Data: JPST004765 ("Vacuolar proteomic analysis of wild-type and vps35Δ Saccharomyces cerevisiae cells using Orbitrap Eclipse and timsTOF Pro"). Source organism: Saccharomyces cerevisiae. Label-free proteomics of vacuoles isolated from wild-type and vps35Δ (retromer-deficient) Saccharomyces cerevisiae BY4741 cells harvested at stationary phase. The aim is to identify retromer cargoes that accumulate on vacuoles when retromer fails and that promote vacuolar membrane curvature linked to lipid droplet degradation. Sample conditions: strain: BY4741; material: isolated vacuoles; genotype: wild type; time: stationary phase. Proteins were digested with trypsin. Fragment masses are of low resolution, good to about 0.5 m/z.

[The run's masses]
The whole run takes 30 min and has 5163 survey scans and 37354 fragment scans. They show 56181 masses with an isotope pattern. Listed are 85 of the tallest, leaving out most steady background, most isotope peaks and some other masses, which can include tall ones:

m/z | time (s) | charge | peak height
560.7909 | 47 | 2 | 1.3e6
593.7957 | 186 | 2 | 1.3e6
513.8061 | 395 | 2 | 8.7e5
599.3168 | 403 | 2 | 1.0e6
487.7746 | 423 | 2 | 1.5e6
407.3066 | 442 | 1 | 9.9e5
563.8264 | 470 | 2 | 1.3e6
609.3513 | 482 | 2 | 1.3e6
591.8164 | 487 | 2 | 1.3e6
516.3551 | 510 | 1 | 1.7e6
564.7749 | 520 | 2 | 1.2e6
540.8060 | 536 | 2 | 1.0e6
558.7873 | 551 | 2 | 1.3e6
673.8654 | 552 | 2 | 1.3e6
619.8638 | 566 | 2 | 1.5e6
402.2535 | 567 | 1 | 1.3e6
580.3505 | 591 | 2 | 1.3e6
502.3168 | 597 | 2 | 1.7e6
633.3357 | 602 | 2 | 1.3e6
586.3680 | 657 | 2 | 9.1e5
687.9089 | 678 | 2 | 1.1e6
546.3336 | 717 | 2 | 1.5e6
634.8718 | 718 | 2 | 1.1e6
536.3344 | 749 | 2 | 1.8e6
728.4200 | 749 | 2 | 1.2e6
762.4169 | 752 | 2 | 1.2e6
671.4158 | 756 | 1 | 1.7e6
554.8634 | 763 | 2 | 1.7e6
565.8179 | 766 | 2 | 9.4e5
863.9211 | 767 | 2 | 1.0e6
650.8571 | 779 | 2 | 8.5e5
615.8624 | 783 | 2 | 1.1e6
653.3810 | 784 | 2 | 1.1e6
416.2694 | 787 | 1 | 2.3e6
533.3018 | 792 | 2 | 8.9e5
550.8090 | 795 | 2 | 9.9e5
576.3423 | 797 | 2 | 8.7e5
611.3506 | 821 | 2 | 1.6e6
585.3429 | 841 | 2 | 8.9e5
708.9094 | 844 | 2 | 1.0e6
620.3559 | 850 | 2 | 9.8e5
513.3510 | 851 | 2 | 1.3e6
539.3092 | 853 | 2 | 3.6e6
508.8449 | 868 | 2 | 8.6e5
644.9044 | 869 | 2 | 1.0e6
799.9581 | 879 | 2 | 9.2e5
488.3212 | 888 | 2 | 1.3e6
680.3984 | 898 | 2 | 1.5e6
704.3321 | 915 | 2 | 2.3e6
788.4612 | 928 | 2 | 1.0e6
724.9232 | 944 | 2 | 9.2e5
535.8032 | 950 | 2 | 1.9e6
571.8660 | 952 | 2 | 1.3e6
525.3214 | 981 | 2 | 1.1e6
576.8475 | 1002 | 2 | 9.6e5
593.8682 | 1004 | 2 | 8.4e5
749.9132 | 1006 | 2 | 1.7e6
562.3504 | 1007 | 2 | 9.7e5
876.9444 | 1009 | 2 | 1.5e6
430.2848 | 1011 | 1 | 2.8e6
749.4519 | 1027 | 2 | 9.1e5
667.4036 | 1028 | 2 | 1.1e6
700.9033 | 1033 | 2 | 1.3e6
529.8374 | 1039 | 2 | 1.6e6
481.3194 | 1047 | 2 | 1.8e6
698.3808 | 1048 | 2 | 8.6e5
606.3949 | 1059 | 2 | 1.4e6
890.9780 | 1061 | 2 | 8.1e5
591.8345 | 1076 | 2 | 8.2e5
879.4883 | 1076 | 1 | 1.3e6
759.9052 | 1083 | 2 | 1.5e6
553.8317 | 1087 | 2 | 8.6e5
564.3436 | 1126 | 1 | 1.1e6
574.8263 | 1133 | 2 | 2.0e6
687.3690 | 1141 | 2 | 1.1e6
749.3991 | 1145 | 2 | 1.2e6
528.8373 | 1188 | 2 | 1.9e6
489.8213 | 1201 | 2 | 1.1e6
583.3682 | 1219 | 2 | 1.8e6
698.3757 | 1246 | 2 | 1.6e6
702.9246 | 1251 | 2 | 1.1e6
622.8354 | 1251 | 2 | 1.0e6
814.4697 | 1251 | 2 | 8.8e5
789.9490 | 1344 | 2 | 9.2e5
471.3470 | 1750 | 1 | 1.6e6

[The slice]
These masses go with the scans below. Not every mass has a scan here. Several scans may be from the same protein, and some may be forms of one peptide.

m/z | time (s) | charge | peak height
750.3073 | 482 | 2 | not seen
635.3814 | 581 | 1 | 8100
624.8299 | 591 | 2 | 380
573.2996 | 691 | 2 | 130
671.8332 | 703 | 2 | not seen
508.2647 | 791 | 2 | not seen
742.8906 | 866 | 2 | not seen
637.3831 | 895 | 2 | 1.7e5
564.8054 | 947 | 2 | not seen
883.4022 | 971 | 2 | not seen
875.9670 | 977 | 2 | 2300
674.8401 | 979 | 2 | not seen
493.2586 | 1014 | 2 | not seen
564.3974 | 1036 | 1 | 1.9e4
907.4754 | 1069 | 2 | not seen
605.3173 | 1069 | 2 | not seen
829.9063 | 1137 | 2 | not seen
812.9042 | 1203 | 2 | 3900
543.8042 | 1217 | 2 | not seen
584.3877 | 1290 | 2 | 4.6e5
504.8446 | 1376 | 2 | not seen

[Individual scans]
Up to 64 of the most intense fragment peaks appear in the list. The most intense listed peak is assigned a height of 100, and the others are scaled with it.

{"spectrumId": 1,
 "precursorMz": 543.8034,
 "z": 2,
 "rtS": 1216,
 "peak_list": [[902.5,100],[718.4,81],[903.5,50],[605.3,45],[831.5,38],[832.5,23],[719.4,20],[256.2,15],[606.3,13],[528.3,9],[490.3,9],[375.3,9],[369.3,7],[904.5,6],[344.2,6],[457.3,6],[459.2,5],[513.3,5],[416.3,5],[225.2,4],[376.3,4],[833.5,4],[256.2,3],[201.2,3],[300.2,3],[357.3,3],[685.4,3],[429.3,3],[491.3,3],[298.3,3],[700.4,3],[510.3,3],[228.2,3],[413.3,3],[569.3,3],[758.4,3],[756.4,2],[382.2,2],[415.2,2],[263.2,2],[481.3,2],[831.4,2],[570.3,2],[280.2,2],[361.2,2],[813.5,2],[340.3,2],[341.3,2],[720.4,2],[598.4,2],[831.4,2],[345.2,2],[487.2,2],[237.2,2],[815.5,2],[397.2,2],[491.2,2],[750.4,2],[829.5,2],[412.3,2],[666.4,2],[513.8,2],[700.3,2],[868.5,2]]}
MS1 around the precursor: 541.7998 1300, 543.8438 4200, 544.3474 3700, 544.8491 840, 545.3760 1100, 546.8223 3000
Annotated peaks:
228.2 a(3)
256.2 b(3)
357.3 y(3)-H2O
369.3 b(4)
375.3 y(3)
416.3 y(7)²⁺
490.3 y(4)
491.2 y(4) M+1
605.3 y(5)
606.3 y(5) M+1
700.4 y(6)-H2O
718.4 y(6)
719.4 y(6) M+1
813.5 y(7)-H2O
831.5 y(7)
832.5 y(7) M+1
902.5 y(8)
903.5 y(8) M+1
Proposed sequence: AIALLDDLDK
Certainty: almost certain
From: Nucleolar protein 58 (NOP58, Q12499)

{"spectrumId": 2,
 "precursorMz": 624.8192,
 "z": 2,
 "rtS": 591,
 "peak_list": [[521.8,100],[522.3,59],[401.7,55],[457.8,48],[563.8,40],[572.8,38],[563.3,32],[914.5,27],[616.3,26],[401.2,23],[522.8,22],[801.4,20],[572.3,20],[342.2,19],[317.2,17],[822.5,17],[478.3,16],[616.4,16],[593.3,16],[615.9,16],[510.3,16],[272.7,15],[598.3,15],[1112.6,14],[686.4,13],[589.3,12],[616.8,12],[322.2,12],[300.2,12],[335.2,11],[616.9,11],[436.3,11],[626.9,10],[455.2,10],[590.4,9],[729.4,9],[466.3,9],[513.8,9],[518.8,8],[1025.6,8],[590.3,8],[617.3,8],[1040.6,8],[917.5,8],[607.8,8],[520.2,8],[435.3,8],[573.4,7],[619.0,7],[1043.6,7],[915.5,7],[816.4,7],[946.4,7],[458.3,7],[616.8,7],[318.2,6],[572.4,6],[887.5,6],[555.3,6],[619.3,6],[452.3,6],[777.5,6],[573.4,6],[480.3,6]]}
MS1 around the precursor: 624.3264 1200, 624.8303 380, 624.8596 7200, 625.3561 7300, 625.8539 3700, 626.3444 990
Annotated peaks:
317.2 y(3)-H2O
322.2 b(3)
335.2 y(3)
401.2 b(7)²⁺
435.3 b(4)
457.8 b(8)²⁺
521.8 b(9)²⁺
555.3 b(5)-NH3
563.3 y(5)
572.3 b(5)
615.9 p-H2O²⁺
686.4 b(6)
801.4 b(7)
914.5 b(8)
915.5 b(8) M+1
1025.6 b(9)-NH3
1040.6 y(9)
Proposed sequence: HALLHNDIQTS
Certainty: almost certain
From: Sporulation protein RMD1 (RMD1, Q03441)

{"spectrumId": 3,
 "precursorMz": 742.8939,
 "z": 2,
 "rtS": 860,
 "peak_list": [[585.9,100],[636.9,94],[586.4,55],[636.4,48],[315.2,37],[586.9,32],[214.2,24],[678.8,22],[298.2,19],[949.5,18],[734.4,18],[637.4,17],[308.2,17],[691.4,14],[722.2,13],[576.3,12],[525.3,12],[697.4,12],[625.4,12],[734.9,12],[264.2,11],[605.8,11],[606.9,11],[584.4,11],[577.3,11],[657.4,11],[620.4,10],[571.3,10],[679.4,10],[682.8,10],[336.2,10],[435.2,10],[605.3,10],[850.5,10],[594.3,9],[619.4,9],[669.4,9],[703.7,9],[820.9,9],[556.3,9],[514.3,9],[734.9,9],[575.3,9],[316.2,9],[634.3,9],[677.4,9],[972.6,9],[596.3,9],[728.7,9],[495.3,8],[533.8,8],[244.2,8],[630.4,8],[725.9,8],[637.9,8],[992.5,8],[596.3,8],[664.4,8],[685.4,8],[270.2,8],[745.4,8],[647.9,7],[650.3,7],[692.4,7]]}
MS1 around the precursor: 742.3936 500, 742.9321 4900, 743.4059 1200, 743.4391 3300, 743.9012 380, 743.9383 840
Annotated peaks:
214.2 b(2)
298.2 b(3)-NH3
315.2 b(3)
584.4 y(5)
585.9 y(10)²⁺
625.4 b(6)
636.4 y(11)²⁺
697.4 y(6)
Proposed sequence: NVTPVNYLNSVHK
Certainty: almost certain
From: Autophagy-related protein 21 (ATG21, Q02887)

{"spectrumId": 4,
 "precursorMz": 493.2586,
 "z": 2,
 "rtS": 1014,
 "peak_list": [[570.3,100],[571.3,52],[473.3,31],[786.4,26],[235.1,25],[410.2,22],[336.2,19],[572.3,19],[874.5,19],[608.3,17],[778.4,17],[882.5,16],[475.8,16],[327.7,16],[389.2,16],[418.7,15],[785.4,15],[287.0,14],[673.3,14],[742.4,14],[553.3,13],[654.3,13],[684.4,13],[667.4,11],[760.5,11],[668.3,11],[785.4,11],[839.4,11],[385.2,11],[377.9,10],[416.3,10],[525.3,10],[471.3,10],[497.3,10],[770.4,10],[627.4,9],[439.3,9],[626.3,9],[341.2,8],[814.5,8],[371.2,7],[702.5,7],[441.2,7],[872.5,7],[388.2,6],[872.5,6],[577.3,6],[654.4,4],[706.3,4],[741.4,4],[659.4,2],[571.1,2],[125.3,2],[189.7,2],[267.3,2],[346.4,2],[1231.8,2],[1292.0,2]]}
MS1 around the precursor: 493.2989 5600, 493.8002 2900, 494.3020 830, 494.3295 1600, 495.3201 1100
Annotated peaks:
388.2 a(4)
416.3 y(3) or b(4)
473.3 y(4)
553.3 b(6)-NH3
570.3 y(5)
667.4 y(6)-NH3
684.4 y(6)
785.4 y(7)
872.5 y(8)
Proposed sequence: LSTNPGFHL
Certainty: almost certain
From: Glucokinase-1 (GLK1, P17709)

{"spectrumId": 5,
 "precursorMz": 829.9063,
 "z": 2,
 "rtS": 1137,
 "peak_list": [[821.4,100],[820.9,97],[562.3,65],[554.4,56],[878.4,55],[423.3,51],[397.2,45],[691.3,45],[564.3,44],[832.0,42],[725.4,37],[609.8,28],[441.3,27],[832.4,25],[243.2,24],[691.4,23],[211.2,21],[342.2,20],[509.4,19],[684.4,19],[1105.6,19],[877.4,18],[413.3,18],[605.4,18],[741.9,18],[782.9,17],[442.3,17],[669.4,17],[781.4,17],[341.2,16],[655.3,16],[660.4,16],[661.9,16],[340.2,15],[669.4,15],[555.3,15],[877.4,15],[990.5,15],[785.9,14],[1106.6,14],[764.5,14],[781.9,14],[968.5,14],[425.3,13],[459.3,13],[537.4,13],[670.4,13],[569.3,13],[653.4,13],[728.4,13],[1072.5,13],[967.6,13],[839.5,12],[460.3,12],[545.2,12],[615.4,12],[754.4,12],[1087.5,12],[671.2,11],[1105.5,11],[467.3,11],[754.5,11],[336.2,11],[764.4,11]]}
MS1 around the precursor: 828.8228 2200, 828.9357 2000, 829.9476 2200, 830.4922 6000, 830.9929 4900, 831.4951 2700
Annotated peaks:
211.2 b(2)
340.2 b(3)
413.3 a(4)
423.3 b(4)-H2O
441.3 b(4)
545.2 y(4)-NH3
554.4 b(5)
555.3 b(5) M+1
562.3 y(4)
609.8 y(9)²⁺
660.4 y(10)²⁺
669.4 b(6)
691.3 y(5)
754.4 a(7)
764.5 b(7)-H2O
781.4 y(12)²⁺
820.9 p-H2O²⁺
877.4 y(6)
968.5 b(8)
990.5 y(7)
1087.5 y(8)-H2O
1105.6 y(8)
1106.6 y(8) M+1
Proposed sequence: PLETIDLWEDHYK
Certainty: almost certain
From: Autophagy-related protein 21 (ATG21, Q02887)

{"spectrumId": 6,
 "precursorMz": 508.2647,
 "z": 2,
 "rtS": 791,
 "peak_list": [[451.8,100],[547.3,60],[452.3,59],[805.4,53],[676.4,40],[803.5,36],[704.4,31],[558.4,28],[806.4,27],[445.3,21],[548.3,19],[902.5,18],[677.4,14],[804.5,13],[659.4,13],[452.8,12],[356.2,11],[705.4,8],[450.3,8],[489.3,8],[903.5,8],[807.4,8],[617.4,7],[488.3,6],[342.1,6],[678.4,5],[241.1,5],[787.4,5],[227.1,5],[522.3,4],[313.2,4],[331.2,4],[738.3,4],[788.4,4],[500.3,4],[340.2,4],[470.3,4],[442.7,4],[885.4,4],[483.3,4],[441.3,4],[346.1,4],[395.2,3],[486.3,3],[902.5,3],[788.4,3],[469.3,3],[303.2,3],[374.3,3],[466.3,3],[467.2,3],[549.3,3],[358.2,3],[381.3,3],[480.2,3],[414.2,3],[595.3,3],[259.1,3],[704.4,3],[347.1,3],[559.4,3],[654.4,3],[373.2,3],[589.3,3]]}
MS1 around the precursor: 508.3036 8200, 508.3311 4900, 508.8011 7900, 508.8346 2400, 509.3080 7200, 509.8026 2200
Annotated peaks:
303.2 y(2)
340.2 b(3)
441.3 a(4)
450.3 y(3)
451.8 y(7)²⁺
469.3 b(4)
547.3 y(4)
659.4 y(5)-NH3
676.4 y(5)
677.4 y(5) M+1
787.4 y(6)-H2O
805.4 y(6)
806.4 y(6) M+1
885.4 y(7)-NH3
902.5 y(7)
Proposed sequence: LPEEPFQR
Certainty: almost certain
From: Sporulation protein RMD1 (RMD1, Q03441)

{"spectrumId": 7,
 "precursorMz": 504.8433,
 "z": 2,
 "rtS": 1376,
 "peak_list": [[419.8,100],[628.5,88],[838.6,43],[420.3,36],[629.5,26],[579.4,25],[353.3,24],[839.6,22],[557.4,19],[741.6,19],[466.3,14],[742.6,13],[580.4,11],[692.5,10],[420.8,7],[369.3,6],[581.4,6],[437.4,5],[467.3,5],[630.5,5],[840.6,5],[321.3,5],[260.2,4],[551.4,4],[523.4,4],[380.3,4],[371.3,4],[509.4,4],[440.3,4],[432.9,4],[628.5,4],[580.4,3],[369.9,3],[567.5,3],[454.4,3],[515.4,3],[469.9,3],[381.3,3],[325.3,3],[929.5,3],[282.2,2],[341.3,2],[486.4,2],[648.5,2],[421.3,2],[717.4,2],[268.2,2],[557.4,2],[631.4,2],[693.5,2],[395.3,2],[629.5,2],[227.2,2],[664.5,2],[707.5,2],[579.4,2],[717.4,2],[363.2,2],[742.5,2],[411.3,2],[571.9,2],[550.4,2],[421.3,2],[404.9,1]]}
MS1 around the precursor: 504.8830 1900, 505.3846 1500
Annotated peaks:
260.2 y(2)
268.2 b(3)
353.3 a(4)
363.2 b(4)-H2O
371.3 y(7)²⁺
381.3 b(4)
419.8 y(8)²⁺
486.4 y(4)
523.4 b(6)
557.4 y(5)
628.5 y(6)
629.5 y(6) M+1
741.6 y(7)
742.5 y(7) M+1
838.6 y(8)
839.6 y(8) M+1
Proposed sequence: AVPLAAILIK
Certainty: highly likely
Competing matches: AVPIAAILIK (less likely)
Mass alone cannot separate the I and L versions.
From: Glucokinase-1 (GLK1, P17709) (or a close relative)

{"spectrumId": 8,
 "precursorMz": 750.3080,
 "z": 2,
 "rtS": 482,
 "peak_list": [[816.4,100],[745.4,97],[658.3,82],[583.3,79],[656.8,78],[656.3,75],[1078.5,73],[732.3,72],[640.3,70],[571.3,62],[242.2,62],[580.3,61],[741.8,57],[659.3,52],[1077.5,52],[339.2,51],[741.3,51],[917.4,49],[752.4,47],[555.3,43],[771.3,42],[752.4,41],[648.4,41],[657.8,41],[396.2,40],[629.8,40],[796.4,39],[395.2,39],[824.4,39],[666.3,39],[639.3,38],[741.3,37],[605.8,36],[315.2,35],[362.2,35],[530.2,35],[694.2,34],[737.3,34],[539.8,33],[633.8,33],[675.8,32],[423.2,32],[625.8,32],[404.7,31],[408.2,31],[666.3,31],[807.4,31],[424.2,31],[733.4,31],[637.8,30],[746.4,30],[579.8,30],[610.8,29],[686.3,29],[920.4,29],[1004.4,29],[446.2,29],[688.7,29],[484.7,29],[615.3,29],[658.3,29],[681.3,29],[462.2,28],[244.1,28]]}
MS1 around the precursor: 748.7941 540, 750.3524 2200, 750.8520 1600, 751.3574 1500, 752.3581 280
Annotated peaks:
242.2 b(3)-H2O
408.2 y(3)
423.2 b(4)
571.3 y(4)
583.3 b(5)
658.3 y(5)
741.3 p-H2O²⁺
745.4 y(6)
746.4 y(6) M+1
816.4 y(7)
917.4 y(8)
1077.5 y(9)
Proposed sequence: STAYC(cam)TASSYNM(ox)K
Certainty: almost certain
From: Sporulation protein RMD1 (RMD1, Q03441)

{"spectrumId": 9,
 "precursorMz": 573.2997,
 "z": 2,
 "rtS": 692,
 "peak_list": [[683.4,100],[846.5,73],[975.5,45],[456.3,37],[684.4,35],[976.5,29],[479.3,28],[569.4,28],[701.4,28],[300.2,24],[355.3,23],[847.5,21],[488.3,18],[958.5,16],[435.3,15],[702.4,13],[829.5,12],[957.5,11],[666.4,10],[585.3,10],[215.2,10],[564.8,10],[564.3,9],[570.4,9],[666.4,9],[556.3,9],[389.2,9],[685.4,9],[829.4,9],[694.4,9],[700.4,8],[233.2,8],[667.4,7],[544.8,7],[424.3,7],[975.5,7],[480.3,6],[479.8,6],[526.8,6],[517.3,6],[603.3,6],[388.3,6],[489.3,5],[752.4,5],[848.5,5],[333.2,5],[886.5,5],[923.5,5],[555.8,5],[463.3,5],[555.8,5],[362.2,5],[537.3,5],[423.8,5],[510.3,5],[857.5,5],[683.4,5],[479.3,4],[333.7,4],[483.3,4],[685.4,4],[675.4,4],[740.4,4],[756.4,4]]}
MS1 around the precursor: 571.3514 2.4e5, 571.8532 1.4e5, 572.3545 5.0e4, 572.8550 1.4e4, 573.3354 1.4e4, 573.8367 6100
Annotated peaks:
300.2 b(3)
355.3 y(3)
423.8 y(7)²⁺
435.3 a(4)
456.3 y(4)
463.3 b(4)
479.3 y(8)-H2O²⁺
488.3 y(8)²⁺
544.8 y(9)²⁺
564.3 p-H2O²⁺
569.4 y(5)
570.4 y(5) M+1
666.4 y(6)-NH3
683.4 y(6)
684.4 y(6) M+1
829.5 y(7)-NH3
846.5 y(7)
847.5 y(7) M+1
957.5 y(8)-H2O
958.5 y(8)-NH3
975.5 y(8)
976.5 y(8) M+1
Proposed sequence: GLEYNLTHAK
Certainty: almost certain
From: Protein SCP160 (SCP160, P06105)

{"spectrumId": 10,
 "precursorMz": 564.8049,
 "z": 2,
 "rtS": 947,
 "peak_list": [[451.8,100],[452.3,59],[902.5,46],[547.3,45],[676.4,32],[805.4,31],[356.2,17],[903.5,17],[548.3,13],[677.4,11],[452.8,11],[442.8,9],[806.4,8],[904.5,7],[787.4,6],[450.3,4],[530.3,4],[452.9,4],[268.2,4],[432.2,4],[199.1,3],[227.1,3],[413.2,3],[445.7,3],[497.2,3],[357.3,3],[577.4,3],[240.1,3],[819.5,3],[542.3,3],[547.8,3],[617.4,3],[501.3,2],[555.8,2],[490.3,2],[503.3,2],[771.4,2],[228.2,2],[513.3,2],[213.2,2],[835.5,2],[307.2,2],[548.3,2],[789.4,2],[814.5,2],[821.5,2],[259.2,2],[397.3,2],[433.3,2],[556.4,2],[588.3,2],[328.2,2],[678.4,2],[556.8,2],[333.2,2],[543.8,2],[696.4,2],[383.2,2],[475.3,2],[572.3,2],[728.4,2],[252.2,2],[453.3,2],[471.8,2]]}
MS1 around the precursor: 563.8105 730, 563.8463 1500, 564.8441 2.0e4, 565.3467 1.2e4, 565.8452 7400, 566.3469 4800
Relative to scan 6, the neutral mass is about 113.08 Da heavier. Shared peaks include scan 6's y(3), y(4), y(5), y(6), y(7) and y(7)²⁺.
Annotated peaks:
199.1 a(2)
227.1 b(2)
432.2 y(3)-H2O
442.8 y(7)-H2O²⁺
450.3 y(3)
451.8 y(7)²⁺
530.3 y(4)-NH3
547.3 y(4)
676.4 y(5)
677.4 y(5) M+1
787.4 y(6)-H2O
805.4 y(6)
806.4 y(6) M+1
902.5 y(7)
903.5 y(7) M+1
Proposed sequence: LLPEEPFQR
Certainty: almost certain
From: Sporulation protein RMD1 (RMD1, Q03441)

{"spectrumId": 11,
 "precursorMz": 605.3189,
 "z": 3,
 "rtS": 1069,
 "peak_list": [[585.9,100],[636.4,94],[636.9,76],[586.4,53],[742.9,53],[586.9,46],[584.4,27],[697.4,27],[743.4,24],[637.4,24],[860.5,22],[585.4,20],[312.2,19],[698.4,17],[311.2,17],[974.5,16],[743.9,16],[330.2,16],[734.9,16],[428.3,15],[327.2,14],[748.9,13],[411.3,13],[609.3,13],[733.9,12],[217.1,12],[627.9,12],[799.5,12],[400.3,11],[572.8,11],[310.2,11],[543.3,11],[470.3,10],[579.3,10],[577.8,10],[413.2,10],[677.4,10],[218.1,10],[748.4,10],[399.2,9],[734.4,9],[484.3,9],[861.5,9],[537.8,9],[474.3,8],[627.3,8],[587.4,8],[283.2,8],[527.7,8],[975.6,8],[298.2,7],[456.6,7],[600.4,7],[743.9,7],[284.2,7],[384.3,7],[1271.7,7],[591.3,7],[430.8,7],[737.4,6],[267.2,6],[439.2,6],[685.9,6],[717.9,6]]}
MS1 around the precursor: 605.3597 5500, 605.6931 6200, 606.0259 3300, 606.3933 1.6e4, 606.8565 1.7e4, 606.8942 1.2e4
Compared with scan 3, the neutral mass is about 329.16 Da heavier. Shared peaks include that scan's y(5), y(6), y(10)²⁺ and y(11)²⁺. Moved by the same mass: scan 3's b(2) to 543.3 (b(5) here).
Annotated peaks:
217.1 b(2)
267.2 y(2)-NH3
312.2 b(3)-H2O
330.2 b(3)
430.8 y(7)²⁺
470.3 y(4)
543.3 b(5)
584.4 y(5)
585.9 y(10)²⁺
627.3 b(6)-NH3 or y(11)-H2O²⁺
636.4 y(11)²⁺
685.9 y(12)²⁺
697.4 y(6)
733.9 y(13)-H2O²⁺
742.9 y(13)²⁺
799.5 y(14)²⁺
860.5 y(7)
861.5 y(7) M+1
974.5 y(8)
975.6 y(8) M+1
1271.7 y(11)
Proposed sequence: DTLNVTPVNYLNSVHK
Certainty: almost certain
From: Autophagy-related protein 21 (ATG21, Q02887)

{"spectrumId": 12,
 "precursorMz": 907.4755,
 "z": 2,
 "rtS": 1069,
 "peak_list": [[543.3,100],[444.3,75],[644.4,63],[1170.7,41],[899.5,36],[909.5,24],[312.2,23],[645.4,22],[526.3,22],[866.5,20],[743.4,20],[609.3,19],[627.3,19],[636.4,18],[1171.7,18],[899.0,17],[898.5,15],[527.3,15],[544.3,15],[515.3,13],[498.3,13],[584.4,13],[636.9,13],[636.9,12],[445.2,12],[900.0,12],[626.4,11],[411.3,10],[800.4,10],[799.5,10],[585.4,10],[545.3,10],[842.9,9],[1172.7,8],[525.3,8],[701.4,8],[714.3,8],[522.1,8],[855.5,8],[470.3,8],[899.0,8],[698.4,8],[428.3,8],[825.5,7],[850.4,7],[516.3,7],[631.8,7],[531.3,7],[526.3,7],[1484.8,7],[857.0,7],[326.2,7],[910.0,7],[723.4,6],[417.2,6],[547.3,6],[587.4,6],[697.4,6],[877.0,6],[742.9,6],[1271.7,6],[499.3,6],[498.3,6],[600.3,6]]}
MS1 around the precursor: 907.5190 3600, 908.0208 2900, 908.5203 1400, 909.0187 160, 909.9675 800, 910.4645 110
Same neutral mass as scan 11, at another charge and at about the same time. Recurring here: that scan's b(5), y(4), y(5), y(6), y(11), y(11)²⁺, y(13)²⁺ and y(14)²⁺.
Annotated peaks:
312.2 b(3)-H2O
444.3 b(4)
445.2 b(4) M+1
470.3 y(4)
515.3 a(5)
525.3 b(5)-H2O
526.3 b(5)-NH3
543.3 b(5)
544.3 b(5) M+1
584.4 y(5)
626.4 b(6)-H2O
627.3 b(6)-NH3
636.4 y(11)²⁺
644.4 b(6)
645.4 b(6) M+1
697.4 y(6)
723.4 b(7)-H2O
742.9 y(13)²⁺
799.5 y(14)²⁺
898.5 p-H2O²⁺
1170.7 y(10)
1171.7 y(10) M+1
1271.7 y(11)
1484.8 y(13)
Proposed sequence: DTLNVTPVNYLNSVHK
Certainty: almost certain
From: Autophagy-related protein 21 (ATG21, Q02887)

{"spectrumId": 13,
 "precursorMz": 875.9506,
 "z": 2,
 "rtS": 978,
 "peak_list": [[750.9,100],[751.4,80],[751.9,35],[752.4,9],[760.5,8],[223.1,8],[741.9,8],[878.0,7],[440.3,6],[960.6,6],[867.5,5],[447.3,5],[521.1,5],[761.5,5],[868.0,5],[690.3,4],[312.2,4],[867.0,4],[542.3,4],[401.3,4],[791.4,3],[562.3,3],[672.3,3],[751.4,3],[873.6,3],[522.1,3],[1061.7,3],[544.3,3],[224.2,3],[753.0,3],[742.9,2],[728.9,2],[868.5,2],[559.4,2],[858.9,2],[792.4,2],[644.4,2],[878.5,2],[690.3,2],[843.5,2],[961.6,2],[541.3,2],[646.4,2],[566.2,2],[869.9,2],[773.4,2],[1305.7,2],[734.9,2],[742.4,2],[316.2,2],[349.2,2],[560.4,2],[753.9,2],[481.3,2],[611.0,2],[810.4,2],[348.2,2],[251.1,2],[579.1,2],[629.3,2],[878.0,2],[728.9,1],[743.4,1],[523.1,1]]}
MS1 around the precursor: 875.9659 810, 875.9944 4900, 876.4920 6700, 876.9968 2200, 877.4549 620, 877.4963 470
Annotated peaks:
223.1 a(2)
401.3 y(3)
447.3 b(4)
542.3 y(5)-NH3
544.3 b(5)-H2O
559.4 y(5)
562.3 b(5)
646.4 y(6)
672.3 b(6)-H2O
690.3 b(6)
741.9 y(14)-H2O²⁺
750.9 y(14)²⁺
760.5 y(7)
761.5 y(7) M+1
791.4 b(7)
792.4 b(7) M+1
867.0 p-H2O²⁺
873.6 y(8)
878.5 b(8)
960.6 y(9)
961.6 y(9) M+1
1061.7 y(10)
Proposed sequence: SYPVDQTSLNSGTLIR
Certainty: almost certain
From: Glucokinase-1 (GLK1, P17709)

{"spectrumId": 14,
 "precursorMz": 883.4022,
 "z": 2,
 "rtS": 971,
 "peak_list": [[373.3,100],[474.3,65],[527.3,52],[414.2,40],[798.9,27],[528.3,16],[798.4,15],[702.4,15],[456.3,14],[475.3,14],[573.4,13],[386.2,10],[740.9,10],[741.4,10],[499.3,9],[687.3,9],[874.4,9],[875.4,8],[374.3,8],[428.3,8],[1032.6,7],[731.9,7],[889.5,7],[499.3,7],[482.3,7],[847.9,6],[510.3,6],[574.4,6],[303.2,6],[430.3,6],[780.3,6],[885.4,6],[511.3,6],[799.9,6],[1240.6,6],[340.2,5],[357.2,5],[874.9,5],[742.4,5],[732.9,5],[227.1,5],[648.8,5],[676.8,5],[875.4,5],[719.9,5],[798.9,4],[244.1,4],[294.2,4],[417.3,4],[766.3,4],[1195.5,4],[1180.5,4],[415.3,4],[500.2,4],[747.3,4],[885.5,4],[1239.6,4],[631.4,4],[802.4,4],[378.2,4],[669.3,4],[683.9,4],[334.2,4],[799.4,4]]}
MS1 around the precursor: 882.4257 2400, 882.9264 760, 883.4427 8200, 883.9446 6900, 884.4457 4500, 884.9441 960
Annotated peaks:
373.3 y(3)
374.3 y(3) M+1
386.2 a(4)
414.2 b(4)
415.3 b(4) M+1
456.3 y(4)-H2O
474.3 y(4)
475.3 y(4) M+1
499.3 a(5)
510.3 b(5)-NH3
527.3 b(5)
528.3 b(5) M+1
573.4 y(5)
574.4 y(5) M+1
669.3 b(6)-H2O
676.8 y(11)²⁺
687.3 b(6)
702.4 y(6)
740.9 y(12)²⁺
798.4 y(13)²⁺
802.4 b(7)
847.9 y(14)²⁺
874.4 p-H2O²⁺
1239.6 y(10)
Proposed sequence: AVDQIC(cam)DDFEVTPEK
Certainty: almost certain
From: Glucokinase-1 (GLK1, P17709)

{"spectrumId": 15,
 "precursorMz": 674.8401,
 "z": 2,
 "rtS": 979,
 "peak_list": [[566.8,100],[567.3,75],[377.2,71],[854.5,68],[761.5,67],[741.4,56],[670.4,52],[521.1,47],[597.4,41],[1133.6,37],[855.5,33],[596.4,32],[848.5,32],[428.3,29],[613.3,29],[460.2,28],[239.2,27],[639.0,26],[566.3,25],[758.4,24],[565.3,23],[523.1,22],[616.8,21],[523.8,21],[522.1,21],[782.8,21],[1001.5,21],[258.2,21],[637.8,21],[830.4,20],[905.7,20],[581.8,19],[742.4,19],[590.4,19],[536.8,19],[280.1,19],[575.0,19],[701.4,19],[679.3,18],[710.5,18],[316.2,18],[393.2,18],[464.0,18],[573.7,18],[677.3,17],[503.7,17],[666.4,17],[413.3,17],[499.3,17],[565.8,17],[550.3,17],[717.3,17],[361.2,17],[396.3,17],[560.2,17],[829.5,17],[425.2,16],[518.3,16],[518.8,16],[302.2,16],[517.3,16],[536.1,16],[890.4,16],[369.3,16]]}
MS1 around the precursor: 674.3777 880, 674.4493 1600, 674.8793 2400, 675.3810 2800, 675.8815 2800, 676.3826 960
Annotated peaks:
566.8 b(10)²⁺
590.4 y(5)-H2O
670.4 b(6)
679.3 y(6)
741.4 b(7)
742.4 b(7) M+1
854.5 b(8)
855.5 b(8) M+1
Proposed sequence: NKPNSEALYDVV
Certainty: about even
From: Autophagy-related protein 21 (ATG21, Q02887), if the peptide is right

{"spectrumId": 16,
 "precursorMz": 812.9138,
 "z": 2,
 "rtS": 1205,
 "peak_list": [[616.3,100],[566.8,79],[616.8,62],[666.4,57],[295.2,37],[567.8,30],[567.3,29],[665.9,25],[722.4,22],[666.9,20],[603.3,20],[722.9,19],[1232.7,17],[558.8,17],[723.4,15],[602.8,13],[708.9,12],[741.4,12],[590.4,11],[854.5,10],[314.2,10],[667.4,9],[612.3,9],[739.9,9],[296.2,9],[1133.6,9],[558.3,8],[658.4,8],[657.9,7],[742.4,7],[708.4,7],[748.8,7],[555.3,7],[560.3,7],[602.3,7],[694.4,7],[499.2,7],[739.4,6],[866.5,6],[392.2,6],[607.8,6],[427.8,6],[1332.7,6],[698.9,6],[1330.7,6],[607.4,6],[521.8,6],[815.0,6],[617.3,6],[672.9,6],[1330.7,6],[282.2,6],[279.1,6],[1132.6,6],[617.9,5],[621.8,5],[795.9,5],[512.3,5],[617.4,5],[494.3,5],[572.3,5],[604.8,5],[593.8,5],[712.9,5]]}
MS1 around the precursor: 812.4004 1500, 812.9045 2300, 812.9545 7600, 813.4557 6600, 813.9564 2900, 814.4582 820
Annotated peaks:
295.2 y(2)
566.8 b(10)²⁺
590.4 y(5)-H2O
616.3 b(11)²⁺
665.9 b(12)²⁺
722.4 b(13)²⁺
741.4 b(7)
742.4 b(7) M+1
854.5 b(8)
866.5 y(7)-H2O
1132.6 b(10)
1330.7 b(12)
Proposed sequence: NKPNSEALYDVVIY
Certainty: more likely than not
From: Autophagy-related protein 21 (ATG21, Q02887), if the peptide is right

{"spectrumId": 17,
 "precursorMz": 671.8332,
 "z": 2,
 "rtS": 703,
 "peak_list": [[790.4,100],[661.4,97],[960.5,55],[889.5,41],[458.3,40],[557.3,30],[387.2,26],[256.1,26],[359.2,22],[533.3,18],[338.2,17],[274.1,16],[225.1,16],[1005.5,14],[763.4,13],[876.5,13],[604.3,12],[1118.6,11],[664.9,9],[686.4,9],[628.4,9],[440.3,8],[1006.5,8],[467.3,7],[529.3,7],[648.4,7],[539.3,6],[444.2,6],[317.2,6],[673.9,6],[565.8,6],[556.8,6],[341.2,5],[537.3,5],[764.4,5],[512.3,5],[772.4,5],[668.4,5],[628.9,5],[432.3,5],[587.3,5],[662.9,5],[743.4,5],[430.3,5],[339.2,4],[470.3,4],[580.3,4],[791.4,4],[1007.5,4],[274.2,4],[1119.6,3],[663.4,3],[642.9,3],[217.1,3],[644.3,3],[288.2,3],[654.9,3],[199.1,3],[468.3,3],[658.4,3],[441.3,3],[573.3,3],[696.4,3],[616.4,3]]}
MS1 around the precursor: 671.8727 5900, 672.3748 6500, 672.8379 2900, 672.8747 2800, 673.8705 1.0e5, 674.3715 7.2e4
Annotated peaks:
225.1 b(2)
288.2 y(2)
338.2 b(3)
467.3 b(4)
468.3 b(4) M+1
533.3 y(5)
580.3 b(5)
628.4 y(11)²⁺
648.4 y(6)
662.9 p-H2O²⁺
763.4 y(7)
764.4 y(7) M+1
876.5 y(8)
1005.5 y(9)
1006.5 y(9) M+1
1118.6 y(10)
1119.6 y(10) M+1
Proposed sequence: SHIEIDDSTGLR
Certainty: highly likely
From: Glucokinase-1 (GLK1, P17709)

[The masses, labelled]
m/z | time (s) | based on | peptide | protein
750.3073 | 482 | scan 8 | STAYC(cam)TASSYNM(ox)K | RMD1
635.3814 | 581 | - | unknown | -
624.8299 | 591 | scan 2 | HALLHNDIQTS | RMD1
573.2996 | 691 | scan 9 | GLEYNLTHAK | SCP160
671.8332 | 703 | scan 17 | SHIEIDDSTGLR | GLK1
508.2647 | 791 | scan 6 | LPEEPFQR | RMD1
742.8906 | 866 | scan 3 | NVTPVNYLNSVHK | ATG21
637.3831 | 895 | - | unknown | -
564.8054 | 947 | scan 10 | LLPEEPFQR | RMD1
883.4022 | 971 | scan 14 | AVDQIC(cam)DDFEVTPEK | GLK1
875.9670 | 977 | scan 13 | SYPVDQTSLNSGTLIR | GLK1
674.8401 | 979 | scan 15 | NKPNSEALYDVV (only a guess) | ATG21, if the peptide is right
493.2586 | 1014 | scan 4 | LSTNPGFHL | GLK1
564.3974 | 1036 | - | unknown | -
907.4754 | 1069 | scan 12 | DTLNVTPVNYLNSVHK | ATG21
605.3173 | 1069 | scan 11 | DTLNVTPVNYLNSVHK | ATG21
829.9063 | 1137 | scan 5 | PLETIDLWEDHYK | ATG21
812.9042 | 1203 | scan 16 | NKPNSEALYDVVIY (uncertain) | ATG21, if the peptide is right
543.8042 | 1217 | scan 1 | AIALLDDLDK | NOP58
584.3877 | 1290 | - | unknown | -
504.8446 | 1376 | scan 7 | AVPLAAILIK | GLK1 (or a close relative)

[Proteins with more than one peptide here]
- Scans 2, 6, 8 and 10: 4 peptides of Sporulation protein RMD1 (RMD1, Q03441). These scans cover residues 12-22, 79-87 and 130-142 of its 430 residues.
- Scans 3, 5, 11 and 12: 3 peptides of Autophagy-related protein 21 (ATG21, Q02887). These scans cover residues 173-185 and 281-296 of its 496 residues. Scans 15 and 16 may belong here too.
- Scans 4, 7, 13, 14 and 17: 5 peptides of Glucokinase-1 (GLK1, P17709). These scans cover residues 17-31, 164-179, 313-321, 374-385 and 423-432 of its 500 residues. 1 of the peptides could also come from a close relative.